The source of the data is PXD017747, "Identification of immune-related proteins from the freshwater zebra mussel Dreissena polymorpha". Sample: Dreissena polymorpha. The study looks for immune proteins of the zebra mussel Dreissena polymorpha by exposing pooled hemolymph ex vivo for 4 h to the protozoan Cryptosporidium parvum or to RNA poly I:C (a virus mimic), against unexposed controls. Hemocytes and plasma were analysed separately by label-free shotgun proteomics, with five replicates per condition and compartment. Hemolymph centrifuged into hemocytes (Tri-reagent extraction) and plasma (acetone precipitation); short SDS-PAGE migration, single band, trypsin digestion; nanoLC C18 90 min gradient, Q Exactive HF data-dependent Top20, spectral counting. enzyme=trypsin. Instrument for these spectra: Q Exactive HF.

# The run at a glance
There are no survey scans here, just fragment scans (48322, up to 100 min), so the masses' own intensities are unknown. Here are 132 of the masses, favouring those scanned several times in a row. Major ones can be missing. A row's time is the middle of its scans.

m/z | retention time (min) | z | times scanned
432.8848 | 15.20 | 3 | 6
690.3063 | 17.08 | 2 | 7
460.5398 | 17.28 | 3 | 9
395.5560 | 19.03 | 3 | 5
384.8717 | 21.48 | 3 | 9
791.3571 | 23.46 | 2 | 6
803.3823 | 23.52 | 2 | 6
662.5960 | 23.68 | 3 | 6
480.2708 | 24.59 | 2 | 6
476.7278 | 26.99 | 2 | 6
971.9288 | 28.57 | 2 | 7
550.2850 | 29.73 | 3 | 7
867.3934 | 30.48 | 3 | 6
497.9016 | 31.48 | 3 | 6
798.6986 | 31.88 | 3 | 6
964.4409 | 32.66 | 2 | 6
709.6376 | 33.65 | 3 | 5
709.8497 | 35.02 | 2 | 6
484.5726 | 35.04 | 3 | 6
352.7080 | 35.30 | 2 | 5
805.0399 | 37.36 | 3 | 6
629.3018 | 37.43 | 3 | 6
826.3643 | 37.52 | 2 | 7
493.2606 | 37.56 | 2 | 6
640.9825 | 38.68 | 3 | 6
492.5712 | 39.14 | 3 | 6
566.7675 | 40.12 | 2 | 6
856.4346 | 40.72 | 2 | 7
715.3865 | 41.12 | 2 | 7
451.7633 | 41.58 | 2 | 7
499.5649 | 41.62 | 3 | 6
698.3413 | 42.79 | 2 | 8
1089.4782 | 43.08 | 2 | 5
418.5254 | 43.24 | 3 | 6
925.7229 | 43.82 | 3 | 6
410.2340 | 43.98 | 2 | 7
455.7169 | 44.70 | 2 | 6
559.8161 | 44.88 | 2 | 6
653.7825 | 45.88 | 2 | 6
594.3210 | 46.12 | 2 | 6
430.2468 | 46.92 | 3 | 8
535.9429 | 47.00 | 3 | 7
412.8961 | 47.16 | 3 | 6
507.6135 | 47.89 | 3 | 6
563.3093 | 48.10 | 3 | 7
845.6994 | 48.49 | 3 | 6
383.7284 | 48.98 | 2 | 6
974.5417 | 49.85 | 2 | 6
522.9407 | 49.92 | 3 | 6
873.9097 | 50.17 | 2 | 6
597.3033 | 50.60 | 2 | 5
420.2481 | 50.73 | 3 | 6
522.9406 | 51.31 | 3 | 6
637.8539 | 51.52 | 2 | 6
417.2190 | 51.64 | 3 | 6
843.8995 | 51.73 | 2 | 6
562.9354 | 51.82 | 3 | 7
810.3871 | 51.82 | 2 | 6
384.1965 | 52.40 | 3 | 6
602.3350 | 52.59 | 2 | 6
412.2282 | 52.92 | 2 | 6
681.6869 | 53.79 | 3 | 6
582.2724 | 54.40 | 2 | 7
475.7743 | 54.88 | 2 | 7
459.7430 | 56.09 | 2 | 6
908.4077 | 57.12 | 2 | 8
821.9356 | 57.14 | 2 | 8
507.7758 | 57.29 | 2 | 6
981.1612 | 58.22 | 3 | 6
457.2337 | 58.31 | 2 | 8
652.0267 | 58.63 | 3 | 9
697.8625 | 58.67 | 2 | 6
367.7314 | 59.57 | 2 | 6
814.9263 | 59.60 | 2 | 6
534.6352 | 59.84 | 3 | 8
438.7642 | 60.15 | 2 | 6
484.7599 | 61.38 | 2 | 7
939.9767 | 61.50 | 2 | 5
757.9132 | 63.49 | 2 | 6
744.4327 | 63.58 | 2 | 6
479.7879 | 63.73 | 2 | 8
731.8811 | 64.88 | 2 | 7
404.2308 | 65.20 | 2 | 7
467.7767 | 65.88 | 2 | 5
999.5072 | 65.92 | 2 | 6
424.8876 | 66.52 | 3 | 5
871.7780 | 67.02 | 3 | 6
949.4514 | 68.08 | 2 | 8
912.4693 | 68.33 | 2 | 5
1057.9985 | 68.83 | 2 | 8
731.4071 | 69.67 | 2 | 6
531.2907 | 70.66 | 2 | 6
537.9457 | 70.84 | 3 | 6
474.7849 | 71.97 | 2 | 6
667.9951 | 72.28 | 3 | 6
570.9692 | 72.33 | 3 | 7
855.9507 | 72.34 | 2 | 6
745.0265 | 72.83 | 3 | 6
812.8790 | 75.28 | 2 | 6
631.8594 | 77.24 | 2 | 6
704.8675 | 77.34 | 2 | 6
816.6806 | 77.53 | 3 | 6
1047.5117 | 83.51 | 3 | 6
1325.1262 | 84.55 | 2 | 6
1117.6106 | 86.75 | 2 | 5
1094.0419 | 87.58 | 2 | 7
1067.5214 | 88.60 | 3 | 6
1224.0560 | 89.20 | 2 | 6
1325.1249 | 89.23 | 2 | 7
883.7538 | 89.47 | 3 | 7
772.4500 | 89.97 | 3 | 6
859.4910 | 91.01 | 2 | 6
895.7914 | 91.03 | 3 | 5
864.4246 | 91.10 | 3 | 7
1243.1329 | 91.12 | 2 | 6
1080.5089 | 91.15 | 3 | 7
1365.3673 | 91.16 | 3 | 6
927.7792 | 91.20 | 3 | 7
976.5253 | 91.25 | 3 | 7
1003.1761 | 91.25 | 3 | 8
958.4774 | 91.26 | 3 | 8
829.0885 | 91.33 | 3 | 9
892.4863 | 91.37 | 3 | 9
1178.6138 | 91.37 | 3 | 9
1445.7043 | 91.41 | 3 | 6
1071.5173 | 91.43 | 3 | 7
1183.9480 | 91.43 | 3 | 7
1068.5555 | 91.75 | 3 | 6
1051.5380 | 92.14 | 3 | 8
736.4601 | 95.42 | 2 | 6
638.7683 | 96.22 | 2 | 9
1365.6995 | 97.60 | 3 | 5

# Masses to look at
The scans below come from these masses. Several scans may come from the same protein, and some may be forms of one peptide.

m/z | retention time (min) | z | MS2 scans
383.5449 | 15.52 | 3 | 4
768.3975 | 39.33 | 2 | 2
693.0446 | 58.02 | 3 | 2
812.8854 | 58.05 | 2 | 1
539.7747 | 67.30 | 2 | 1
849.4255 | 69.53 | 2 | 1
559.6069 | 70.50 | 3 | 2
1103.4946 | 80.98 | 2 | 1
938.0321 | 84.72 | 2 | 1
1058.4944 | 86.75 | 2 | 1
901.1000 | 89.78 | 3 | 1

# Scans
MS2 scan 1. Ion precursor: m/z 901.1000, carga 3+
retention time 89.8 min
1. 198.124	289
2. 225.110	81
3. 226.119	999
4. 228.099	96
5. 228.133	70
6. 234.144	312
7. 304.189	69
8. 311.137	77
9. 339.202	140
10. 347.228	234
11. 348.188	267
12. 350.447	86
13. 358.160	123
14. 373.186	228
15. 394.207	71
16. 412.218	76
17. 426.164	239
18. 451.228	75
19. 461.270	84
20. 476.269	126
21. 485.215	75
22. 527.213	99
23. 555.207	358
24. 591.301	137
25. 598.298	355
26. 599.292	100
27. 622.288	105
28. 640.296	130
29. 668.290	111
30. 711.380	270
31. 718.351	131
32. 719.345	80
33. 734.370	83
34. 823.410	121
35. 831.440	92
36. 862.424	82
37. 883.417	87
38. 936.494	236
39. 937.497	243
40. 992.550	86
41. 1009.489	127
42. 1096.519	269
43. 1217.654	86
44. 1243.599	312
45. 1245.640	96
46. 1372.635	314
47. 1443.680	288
Call: unassigned
Some peaks fit a peptide that may have been co-isolated: TGSLAEFSFQSGENISK (2+), giving y2 = 234.144, y3 = 347.228, y4 = 461.270, y7 = 734.370, y8 = 862.424, y9 = 1009.489, y11 = 1243.599, y12 = 1372.635, y13 = 1443.680

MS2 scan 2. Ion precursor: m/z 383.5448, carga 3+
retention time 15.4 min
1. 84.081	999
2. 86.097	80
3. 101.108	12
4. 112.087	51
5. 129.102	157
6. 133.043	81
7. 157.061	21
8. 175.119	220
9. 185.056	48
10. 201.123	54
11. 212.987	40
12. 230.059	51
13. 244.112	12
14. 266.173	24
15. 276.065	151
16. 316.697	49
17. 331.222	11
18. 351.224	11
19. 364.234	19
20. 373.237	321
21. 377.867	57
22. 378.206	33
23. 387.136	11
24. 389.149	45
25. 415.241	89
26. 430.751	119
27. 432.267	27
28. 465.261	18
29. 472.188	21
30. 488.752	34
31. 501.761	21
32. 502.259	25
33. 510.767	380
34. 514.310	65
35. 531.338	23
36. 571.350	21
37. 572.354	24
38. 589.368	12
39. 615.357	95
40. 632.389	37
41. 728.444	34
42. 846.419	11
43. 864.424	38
Call: KC[+57.0215]DLTVTRR
Estimated confidence: 0.99
Not ruled out: none
Protein: Secreted protein (DPMN_039099, A0A9D4RNV3)
Peak identities: y1 +R = 175.119, y2 +R = 331.222, y3 +T = 432.267, y4 +V = 531.338, y4²⁺ = 266.173, y5 +T = 632.389, y5²⁺ = 316.697, y6²⁺ +L = 373.237, y7²⁺ +D = 430.751, y8²⁺ +C[+57.0215] = 510.767, y3-NH3 = 415.241, y4-NH3 = 514.310, y5-NH3 = 615.357, y6-NH3 = 728.444, y6-H2O²⁺ = 364.234, y8-H2O²⁺ = 501.761, y8-NH3²⁺ = 502.259, b3-NH3 = 387.136, a1 = 101.108, parent-NH3³⁺ = 377.867, int(TV) = 201.123, int(C[+57.0215]D) = 276.065, int(C[+57.0215]DL) = 389.149, Imm-K-NH3 = 84.081, Imm-L/I = 86.097, Imm-R-NH3 = 112.087, Imm-C(cam) = 133.043

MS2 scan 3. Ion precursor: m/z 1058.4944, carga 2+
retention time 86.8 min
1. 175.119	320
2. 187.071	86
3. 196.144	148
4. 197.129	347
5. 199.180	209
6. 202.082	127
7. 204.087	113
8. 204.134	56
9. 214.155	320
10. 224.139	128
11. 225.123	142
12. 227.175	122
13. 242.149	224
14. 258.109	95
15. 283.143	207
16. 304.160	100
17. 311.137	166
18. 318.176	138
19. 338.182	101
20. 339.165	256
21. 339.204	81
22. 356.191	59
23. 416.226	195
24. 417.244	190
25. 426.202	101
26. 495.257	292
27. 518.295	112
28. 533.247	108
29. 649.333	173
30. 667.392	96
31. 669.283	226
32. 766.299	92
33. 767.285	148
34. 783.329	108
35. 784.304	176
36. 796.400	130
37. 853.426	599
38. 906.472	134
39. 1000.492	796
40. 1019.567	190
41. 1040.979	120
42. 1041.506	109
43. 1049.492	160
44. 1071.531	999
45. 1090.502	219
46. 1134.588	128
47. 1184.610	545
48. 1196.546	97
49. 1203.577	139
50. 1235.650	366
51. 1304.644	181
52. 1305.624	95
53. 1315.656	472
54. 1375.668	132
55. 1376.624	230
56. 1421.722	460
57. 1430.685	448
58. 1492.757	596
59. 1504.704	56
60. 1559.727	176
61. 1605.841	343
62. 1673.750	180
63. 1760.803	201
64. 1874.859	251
Call: QLNSNEDMLAFGFMTLER
Estimated confidence: 0.99
Not ruled out: none
Protein: Laminin G domain-containing protein (DPMN_186673, A0A9D4I9K3)
Peak identities: y1 +R = 175.119, y2 +E = 304.160, y3 +L = 417.244, y4 +T = 518.295, y5 +M = 649.333, y6 +F = 796.400, y7 +G = 853.426, y8 +F = 1000.492, y9 +A = 1071.531, y10 +L = 1184.610, y11 +M = 1315.656, y12 +D = 1430.685, y13 +E = 1559.727, y14 +N = 1673.750, y15 +S = 1760.803, y16 +N = 1874.859, b2 +QL = 242.149, b3 +N = 356.191, b2-H2O = 224.139, b2-NH3 = 225.123, b3-H2O = 338.182, b3-NH3 = 339.165, b4-NH3 = 426.202, b6-NH3 = 669.283, b7-H2O = 783.329, b7-NH3 = 784.304, a2 = 214.155, parent-H2O²⁺ = 1049.492, int(NS) = 202.082
Another precursor seems to contribute: QLGNVIAWTDISGNVFGAVR (2+), giving y10 = 1019.567, y11 = 1134.588, y13 = 1421.722, y14 = 1492.757, y15 = 1605.841

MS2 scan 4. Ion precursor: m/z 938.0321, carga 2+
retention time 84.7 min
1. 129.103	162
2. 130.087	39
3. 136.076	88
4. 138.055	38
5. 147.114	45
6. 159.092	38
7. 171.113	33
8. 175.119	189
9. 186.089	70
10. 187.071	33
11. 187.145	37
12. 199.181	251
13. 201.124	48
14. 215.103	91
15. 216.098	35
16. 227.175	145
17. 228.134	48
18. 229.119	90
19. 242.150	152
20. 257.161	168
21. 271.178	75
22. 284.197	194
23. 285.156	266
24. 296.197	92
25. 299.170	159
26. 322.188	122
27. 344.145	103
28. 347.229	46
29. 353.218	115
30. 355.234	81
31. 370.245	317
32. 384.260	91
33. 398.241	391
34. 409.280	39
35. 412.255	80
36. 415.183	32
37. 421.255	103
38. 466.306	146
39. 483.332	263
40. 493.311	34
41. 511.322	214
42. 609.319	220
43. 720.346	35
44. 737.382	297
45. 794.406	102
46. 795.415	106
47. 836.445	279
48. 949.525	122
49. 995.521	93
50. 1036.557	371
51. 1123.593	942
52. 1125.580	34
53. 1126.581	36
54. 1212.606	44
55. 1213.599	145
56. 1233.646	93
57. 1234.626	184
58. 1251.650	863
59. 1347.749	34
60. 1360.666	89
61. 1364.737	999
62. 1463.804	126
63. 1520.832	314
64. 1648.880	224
Call: ILGAGVLQSSLVQGMVFR
Estimated confidence: 0.99
Not ruled out: none
Protein: T-complex protein 1 subunit theta (DPMN_046421, A0A9D4I0I3)
Peak identities: y1 +R = 175.119, y2 +F = 322.188, y3 +V = 421.255, y5 +GM = 609.319, y6 +Q = 737.382, y7 +V = 836.445, y8 +L = 949.525, y9 +S = 1036.557, y10 +S = 1123.593, y11 +Q = 1251.650, y12 +L = 1364.737, y13 +V = 1463.804, y14 +G = 1520.832, y16 +GA = 1648.880, b2 +IL = 227.175, b3 +G = 284.197, b4 +A = 355.234, b5 +G = 412.255, b6 +V = 511.322, y6-NH3 = 720.346, y11-H2O = 1233.646, y11-NH3 = 1234.626, b6-H2O = 493.311, a2 = 199.181, a5 = 384.260, a6 = 483.332, int(LG) = 171.113, int(QG) = 186.089, int(SL) = 201.124, int(QS) = 216.098, int(VQ) = 228.134, int(LQ) = 242.150, int(VQG) = 285.156, int(LGAG) = 299.170, int(GVLQ) = 398.241

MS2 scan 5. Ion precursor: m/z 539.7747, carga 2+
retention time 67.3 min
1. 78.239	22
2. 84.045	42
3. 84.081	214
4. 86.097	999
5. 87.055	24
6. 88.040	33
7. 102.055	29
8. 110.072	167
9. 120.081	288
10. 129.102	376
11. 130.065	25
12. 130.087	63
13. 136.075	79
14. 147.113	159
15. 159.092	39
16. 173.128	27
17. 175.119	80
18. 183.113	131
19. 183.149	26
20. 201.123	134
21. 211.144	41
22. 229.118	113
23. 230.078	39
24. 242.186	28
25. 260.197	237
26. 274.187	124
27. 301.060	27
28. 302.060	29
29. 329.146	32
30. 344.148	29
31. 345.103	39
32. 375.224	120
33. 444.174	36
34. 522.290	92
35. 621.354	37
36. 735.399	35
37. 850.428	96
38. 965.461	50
Call: LDDNVFDIK
Estimated confidence: 0.99
Not ruled out: none
Protein: Fibrinogen C-terminal domain-containing protein (DPMN_173084, A0A9D4IGM4)
Peak identities: y1 +K = 147.113, y2 +I = 260.197, y3 +D = 375.224, y4 +F = 522.290, y5 +V = 621.354, y6 +N = 735.399, y7 +D = 850.428, y8 +D = 965.461, b2 +LD = 229.118, b3 +D = 344.148, y1-H2O = 129.102, y1-NH3 = 130.087, y2-H2O = 242.186, a2 = 201.123, int(DN) = 230.078, int(DNV) = 329.146, int(DDN) = 345.103, int(DDNV) = 444.174, Imm-K-NH3 = 84.081, Imm-L/I = 86.097, Imm-N = 87.055, Imm-D = 88.040, Imm-F = 120.081

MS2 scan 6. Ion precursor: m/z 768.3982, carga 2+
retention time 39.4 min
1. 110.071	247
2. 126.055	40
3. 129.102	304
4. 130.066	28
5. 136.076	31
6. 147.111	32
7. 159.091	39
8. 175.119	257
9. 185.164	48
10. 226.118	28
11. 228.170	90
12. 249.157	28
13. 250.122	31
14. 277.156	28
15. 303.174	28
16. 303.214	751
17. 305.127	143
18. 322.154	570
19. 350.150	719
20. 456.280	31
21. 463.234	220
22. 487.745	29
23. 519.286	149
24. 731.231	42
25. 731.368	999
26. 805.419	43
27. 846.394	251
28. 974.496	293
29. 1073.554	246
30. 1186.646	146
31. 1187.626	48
Call: WYIVKDPDTDKR
Estimated confidence: 0.99
Not ruled out: none
Protein: Secreted protein (DPMN_039099, A0A9D4RNV3)
Peak identities: y1 +R = 175.119, y2 +K = 303.214, y4 +TD = 519.286, y6 +PD = 731.368, y7 +D = 846.394, y8 +K = 974.496, y8²⁺ = 487.745, y9 +V = 1073.554, y10 +I = 1186.646, b2 +WY = 350.150, b3 +I = 463.234, b6 +VKD = 805.419, a2 = 322.154, int(VK) = 228.170, int(YI-CO) = 249.157, int(YI) = 277.156, int(IVKD) = 456.280, Imm-Y = 136.076, Imm-W = 159.091

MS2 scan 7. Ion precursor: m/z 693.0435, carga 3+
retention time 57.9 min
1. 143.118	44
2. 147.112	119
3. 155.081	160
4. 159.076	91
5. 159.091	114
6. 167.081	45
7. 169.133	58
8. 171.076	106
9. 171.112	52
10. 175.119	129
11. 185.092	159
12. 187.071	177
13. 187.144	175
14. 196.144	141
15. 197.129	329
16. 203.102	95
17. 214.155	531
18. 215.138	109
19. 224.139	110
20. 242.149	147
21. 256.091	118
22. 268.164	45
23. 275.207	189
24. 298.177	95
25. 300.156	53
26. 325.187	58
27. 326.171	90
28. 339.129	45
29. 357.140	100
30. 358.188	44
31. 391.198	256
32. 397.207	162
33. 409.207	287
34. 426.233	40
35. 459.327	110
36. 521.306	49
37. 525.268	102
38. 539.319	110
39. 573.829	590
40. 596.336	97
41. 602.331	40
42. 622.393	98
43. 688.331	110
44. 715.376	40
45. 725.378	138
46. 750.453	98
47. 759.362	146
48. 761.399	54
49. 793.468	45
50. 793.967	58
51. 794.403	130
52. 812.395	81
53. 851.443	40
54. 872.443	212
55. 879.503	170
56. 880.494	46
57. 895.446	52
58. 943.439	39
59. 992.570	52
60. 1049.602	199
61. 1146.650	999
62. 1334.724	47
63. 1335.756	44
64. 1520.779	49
Call: QITTIGESTPGLEQYAIKK
Estimated confidence: 0.99
Not ruled out: none
Protein: T-complex protein 1 subunit theta (DPMN_046421, A0A9D4I0I3)
Peak identities: y1 +K = 147.112, y2 +K = 275.207, y4 +AI = 459.327, y5 +Y = 622.393, y6 +Q = 750.453, y7 +E = 879.503, y8 +L = 992.570, y9 +G = 1049.602, y10 +P = 1146.650, y10²⁺ = 573.829, y12 +ST = 1334.724, y14 +GE = 1520.779, b2 +QI = 242.149, b2-H2O = 224.139, b3-H2O = 325.187, b3-NH3 = 326.171, b4-H2O = 426.233, b5-H2O = 539.319, b6-H2O = 596.336, b7-H2O = 725.378, a2 = 214.155, int(IG-CO) = 143.118, int(PG) = 155.081, int(GE-CO) = 159.076, int(IG) = 171.112, int(TT-H2O) = 185.092, int(GE) = 187.071, int(IT-CO) = 187.144, int(IT-H2O) = 197.129, int(TT) = 203.102, int(IT) = 215.138, int(PGL) = 268.164, int(IGE) = 300.156, int(PGLE) = 397.207, int(PGLEQ) = 525.268, int(PGLEQY) = 688.331

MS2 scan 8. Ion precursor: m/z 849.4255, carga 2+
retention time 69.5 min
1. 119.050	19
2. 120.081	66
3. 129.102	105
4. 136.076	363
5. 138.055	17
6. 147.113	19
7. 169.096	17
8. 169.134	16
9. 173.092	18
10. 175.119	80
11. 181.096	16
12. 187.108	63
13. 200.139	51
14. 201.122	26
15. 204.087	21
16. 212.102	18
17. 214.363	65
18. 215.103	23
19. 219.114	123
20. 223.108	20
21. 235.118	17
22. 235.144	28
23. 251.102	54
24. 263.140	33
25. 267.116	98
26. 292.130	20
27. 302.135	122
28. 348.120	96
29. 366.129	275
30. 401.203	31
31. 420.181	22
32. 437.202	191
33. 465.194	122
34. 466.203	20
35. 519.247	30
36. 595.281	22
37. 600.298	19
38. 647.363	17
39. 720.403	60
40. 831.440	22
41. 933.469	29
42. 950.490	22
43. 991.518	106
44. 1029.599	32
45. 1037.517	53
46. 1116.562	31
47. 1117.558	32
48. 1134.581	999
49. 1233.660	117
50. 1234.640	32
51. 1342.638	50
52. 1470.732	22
Call: YSDVVPSTEGEVIFR
Estimated confidence: 0.99
Not ruled out: none
Protein: Laminin subunit beta-1 (DPMN_004230, A0A9D4RVI1)
Peak identities: y1 +R = 175.119, y6 = 720.403, y8 +TE = 950.490, y9 +S = 1037.517, y10 +P = 1134.581, y11 +V = 1233.660, b2 +YS = 251.102, b3 +D = 366.129, b4 +V = 465.194, y7-H2O = 831.440, y8-NH3 = 933.469, y10-H2O = 1116.562, y10-NH3 = 1117.558, b3-H2O = 348.120, a2 = 223.108, a4 = 437.202, int(DV-CO) = 187.108, int(DV) = 215.103, int(SDV) = 302.135, int(SDVV) = 401.203, Imm-F = 120.081, Imm-Y = 136.076

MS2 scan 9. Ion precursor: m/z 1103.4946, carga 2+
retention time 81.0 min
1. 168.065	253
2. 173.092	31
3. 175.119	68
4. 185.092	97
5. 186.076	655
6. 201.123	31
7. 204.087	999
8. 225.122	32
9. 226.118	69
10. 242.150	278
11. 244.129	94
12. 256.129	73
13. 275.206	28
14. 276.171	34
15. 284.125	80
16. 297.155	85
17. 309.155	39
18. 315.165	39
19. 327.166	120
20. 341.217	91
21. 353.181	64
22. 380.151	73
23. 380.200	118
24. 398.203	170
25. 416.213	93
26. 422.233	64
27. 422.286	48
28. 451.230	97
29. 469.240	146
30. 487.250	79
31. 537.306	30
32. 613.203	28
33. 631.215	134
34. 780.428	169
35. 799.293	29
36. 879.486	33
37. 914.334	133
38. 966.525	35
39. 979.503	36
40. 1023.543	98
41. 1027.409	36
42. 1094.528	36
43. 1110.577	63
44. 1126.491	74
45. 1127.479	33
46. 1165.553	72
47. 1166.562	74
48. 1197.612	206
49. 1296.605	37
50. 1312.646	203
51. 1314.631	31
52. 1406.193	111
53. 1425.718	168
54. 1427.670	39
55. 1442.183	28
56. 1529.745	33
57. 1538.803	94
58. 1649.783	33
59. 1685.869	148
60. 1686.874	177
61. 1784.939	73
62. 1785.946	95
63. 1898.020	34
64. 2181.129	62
Call: VQ[+0.9840]VFC[+57.0215]DMQTDGGGWTVFQK via the M+2 peak
Estimated confidence: 0.35
Not ruled out: VQVFC[+57.0215]DMQ[+0.9840]TDGGGWTVFQK via the M+2 peak 0.15
Protein: Fibrinogen C-terminal domain-containing protein (DPMN_173084, A0A9D4IGM4), if the peptide is right
Peak identities, assuming the first: y3 +FQK = 422.233, y9 = 979.503, y10 +D = 1094.528, a2 = 201.123

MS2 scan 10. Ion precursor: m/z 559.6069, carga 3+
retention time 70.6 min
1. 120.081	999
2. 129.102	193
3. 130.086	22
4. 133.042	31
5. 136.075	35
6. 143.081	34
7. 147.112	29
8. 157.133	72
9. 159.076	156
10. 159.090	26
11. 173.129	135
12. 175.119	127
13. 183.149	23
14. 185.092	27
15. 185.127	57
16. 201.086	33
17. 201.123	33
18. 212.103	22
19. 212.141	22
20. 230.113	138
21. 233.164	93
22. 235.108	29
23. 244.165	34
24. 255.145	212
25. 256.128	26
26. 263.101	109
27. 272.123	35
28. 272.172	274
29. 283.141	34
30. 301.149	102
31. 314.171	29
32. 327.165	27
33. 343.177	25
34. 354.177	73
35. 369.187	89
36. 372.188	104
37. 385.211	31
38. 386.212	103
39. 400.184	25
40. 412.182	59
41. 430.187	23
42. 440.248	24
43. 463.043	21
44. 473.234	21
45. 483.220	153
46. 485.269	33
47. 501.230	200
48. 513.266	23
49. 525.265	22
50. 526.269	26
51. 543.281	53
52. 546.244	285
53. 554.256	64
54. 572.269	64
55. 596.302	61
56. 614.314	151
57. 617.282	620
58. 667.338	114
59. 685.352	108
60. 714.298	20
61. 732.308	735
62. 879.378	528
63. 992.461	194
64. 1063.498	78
Call: not identified

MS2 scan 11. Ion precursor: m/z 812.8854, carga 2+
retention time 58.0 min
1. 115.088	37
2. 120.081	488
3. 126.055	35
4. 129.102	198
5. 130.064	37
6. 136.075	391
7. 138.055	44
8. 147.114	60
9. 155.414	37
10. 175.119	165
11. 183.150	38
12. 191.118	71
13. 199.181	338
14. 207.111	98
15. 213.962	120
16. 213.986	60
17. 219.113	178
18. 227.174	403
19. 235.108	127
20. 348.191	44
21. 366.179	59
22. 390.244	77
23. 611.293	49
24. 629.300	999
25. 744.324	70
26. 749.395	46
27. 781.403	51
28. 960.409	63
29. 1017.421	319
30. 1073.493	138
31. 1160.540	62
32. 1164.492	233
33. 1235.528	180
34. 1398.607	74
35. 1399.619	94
Call: IIYAFGSEDPQNDR
Estimated confidence: 0.99
Not ruled out: none
Protein: DOMON domain-containing protein (DPMN_001601, A0A9D4RT22)
Peak identities: y1 +R = 175.119, y5 = 629.300, y6 +D = 744.324, y8 +SE = 960.409, y9 +G = 1017.421, y10 +F = 1164.492, y11 +A = 1235.528, y12 +Y = 1398.607, b2 +II = 227.174, b3 +Y = 390.244, y5-H2O = 611.293, a2 = 199.181, int(AF-CO) = 191.118, int(YA-CO) = 207.111, int(AF) = 219.113, int(YA) = 235.108, int(IYA) = 348.191, Imm-F = 120.081, Imm-Y = 136.075, y12 13C = 1399.619

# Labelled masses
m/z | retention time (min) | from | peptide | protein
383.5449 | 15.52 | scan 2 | KC[+57.0215]DLTVTRR | Secreted protein (A0A9D4RNV3)
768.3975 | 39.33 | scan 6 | WYIVKDPDTDKR | Secreted protein (A0A9D4RNV3)
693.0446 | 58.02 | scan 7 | QITTIGESTPGLEQYAIKK | T-complex protein 1 subunit theta (A0A9D4I0I3)
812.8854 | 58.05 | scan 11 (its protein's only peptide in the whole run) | IIYAFGSEDPQNDR | DOMON domain-containing protein (A0A9D4RT22) (rests on one peptide)
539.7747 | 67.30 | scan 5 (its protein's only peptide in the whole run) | LDDNVFDIK | Fibrinogen C-terminal domain-containing protein (A0A9D4IGM4) (rests on one peptide)
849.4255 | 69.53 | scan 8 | YSDVVPSTEGEVIFR | Laminin subunit beta-1 (A0A9D4RVI1)
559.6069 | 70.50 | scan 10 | unknown | -
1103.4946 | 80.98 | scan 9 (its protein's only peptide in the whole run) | VQ[+0.9840]VFC[+57.0215]DMQTDGGGWTVFQK via the M+2 peak (only a guess) | Fibrinogen C-terminal domain-containing protein (A0A9D4IGM4), if the peptide is right (rests on one peptide)
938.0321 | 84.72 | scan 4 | ILGAGVLQSSLVQGMVFR | T-complex protein 1 subunit theta (A0A9D4I0I3)
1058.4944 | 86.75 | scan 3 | QLNSNEDMLAFGFMTLER | Laminin G domain-containing protein (A0A9D4I9K3)
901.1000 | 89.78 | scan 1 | unknown | -

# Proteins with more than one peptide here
- Scans 2 and 6: 2 peptides of Secreted protein (DPMN_039099, A0A9D4RNV3). These scans cover residues 56-64 and 67-78 of its 150 residues.
- Scans 4 and 7: 2 peptides of T-complex protein 1 subunit theta (DPMN_046421, A0A9D4I0I3). These scans cover residues 153-170 and 368-386 of its 492 residues.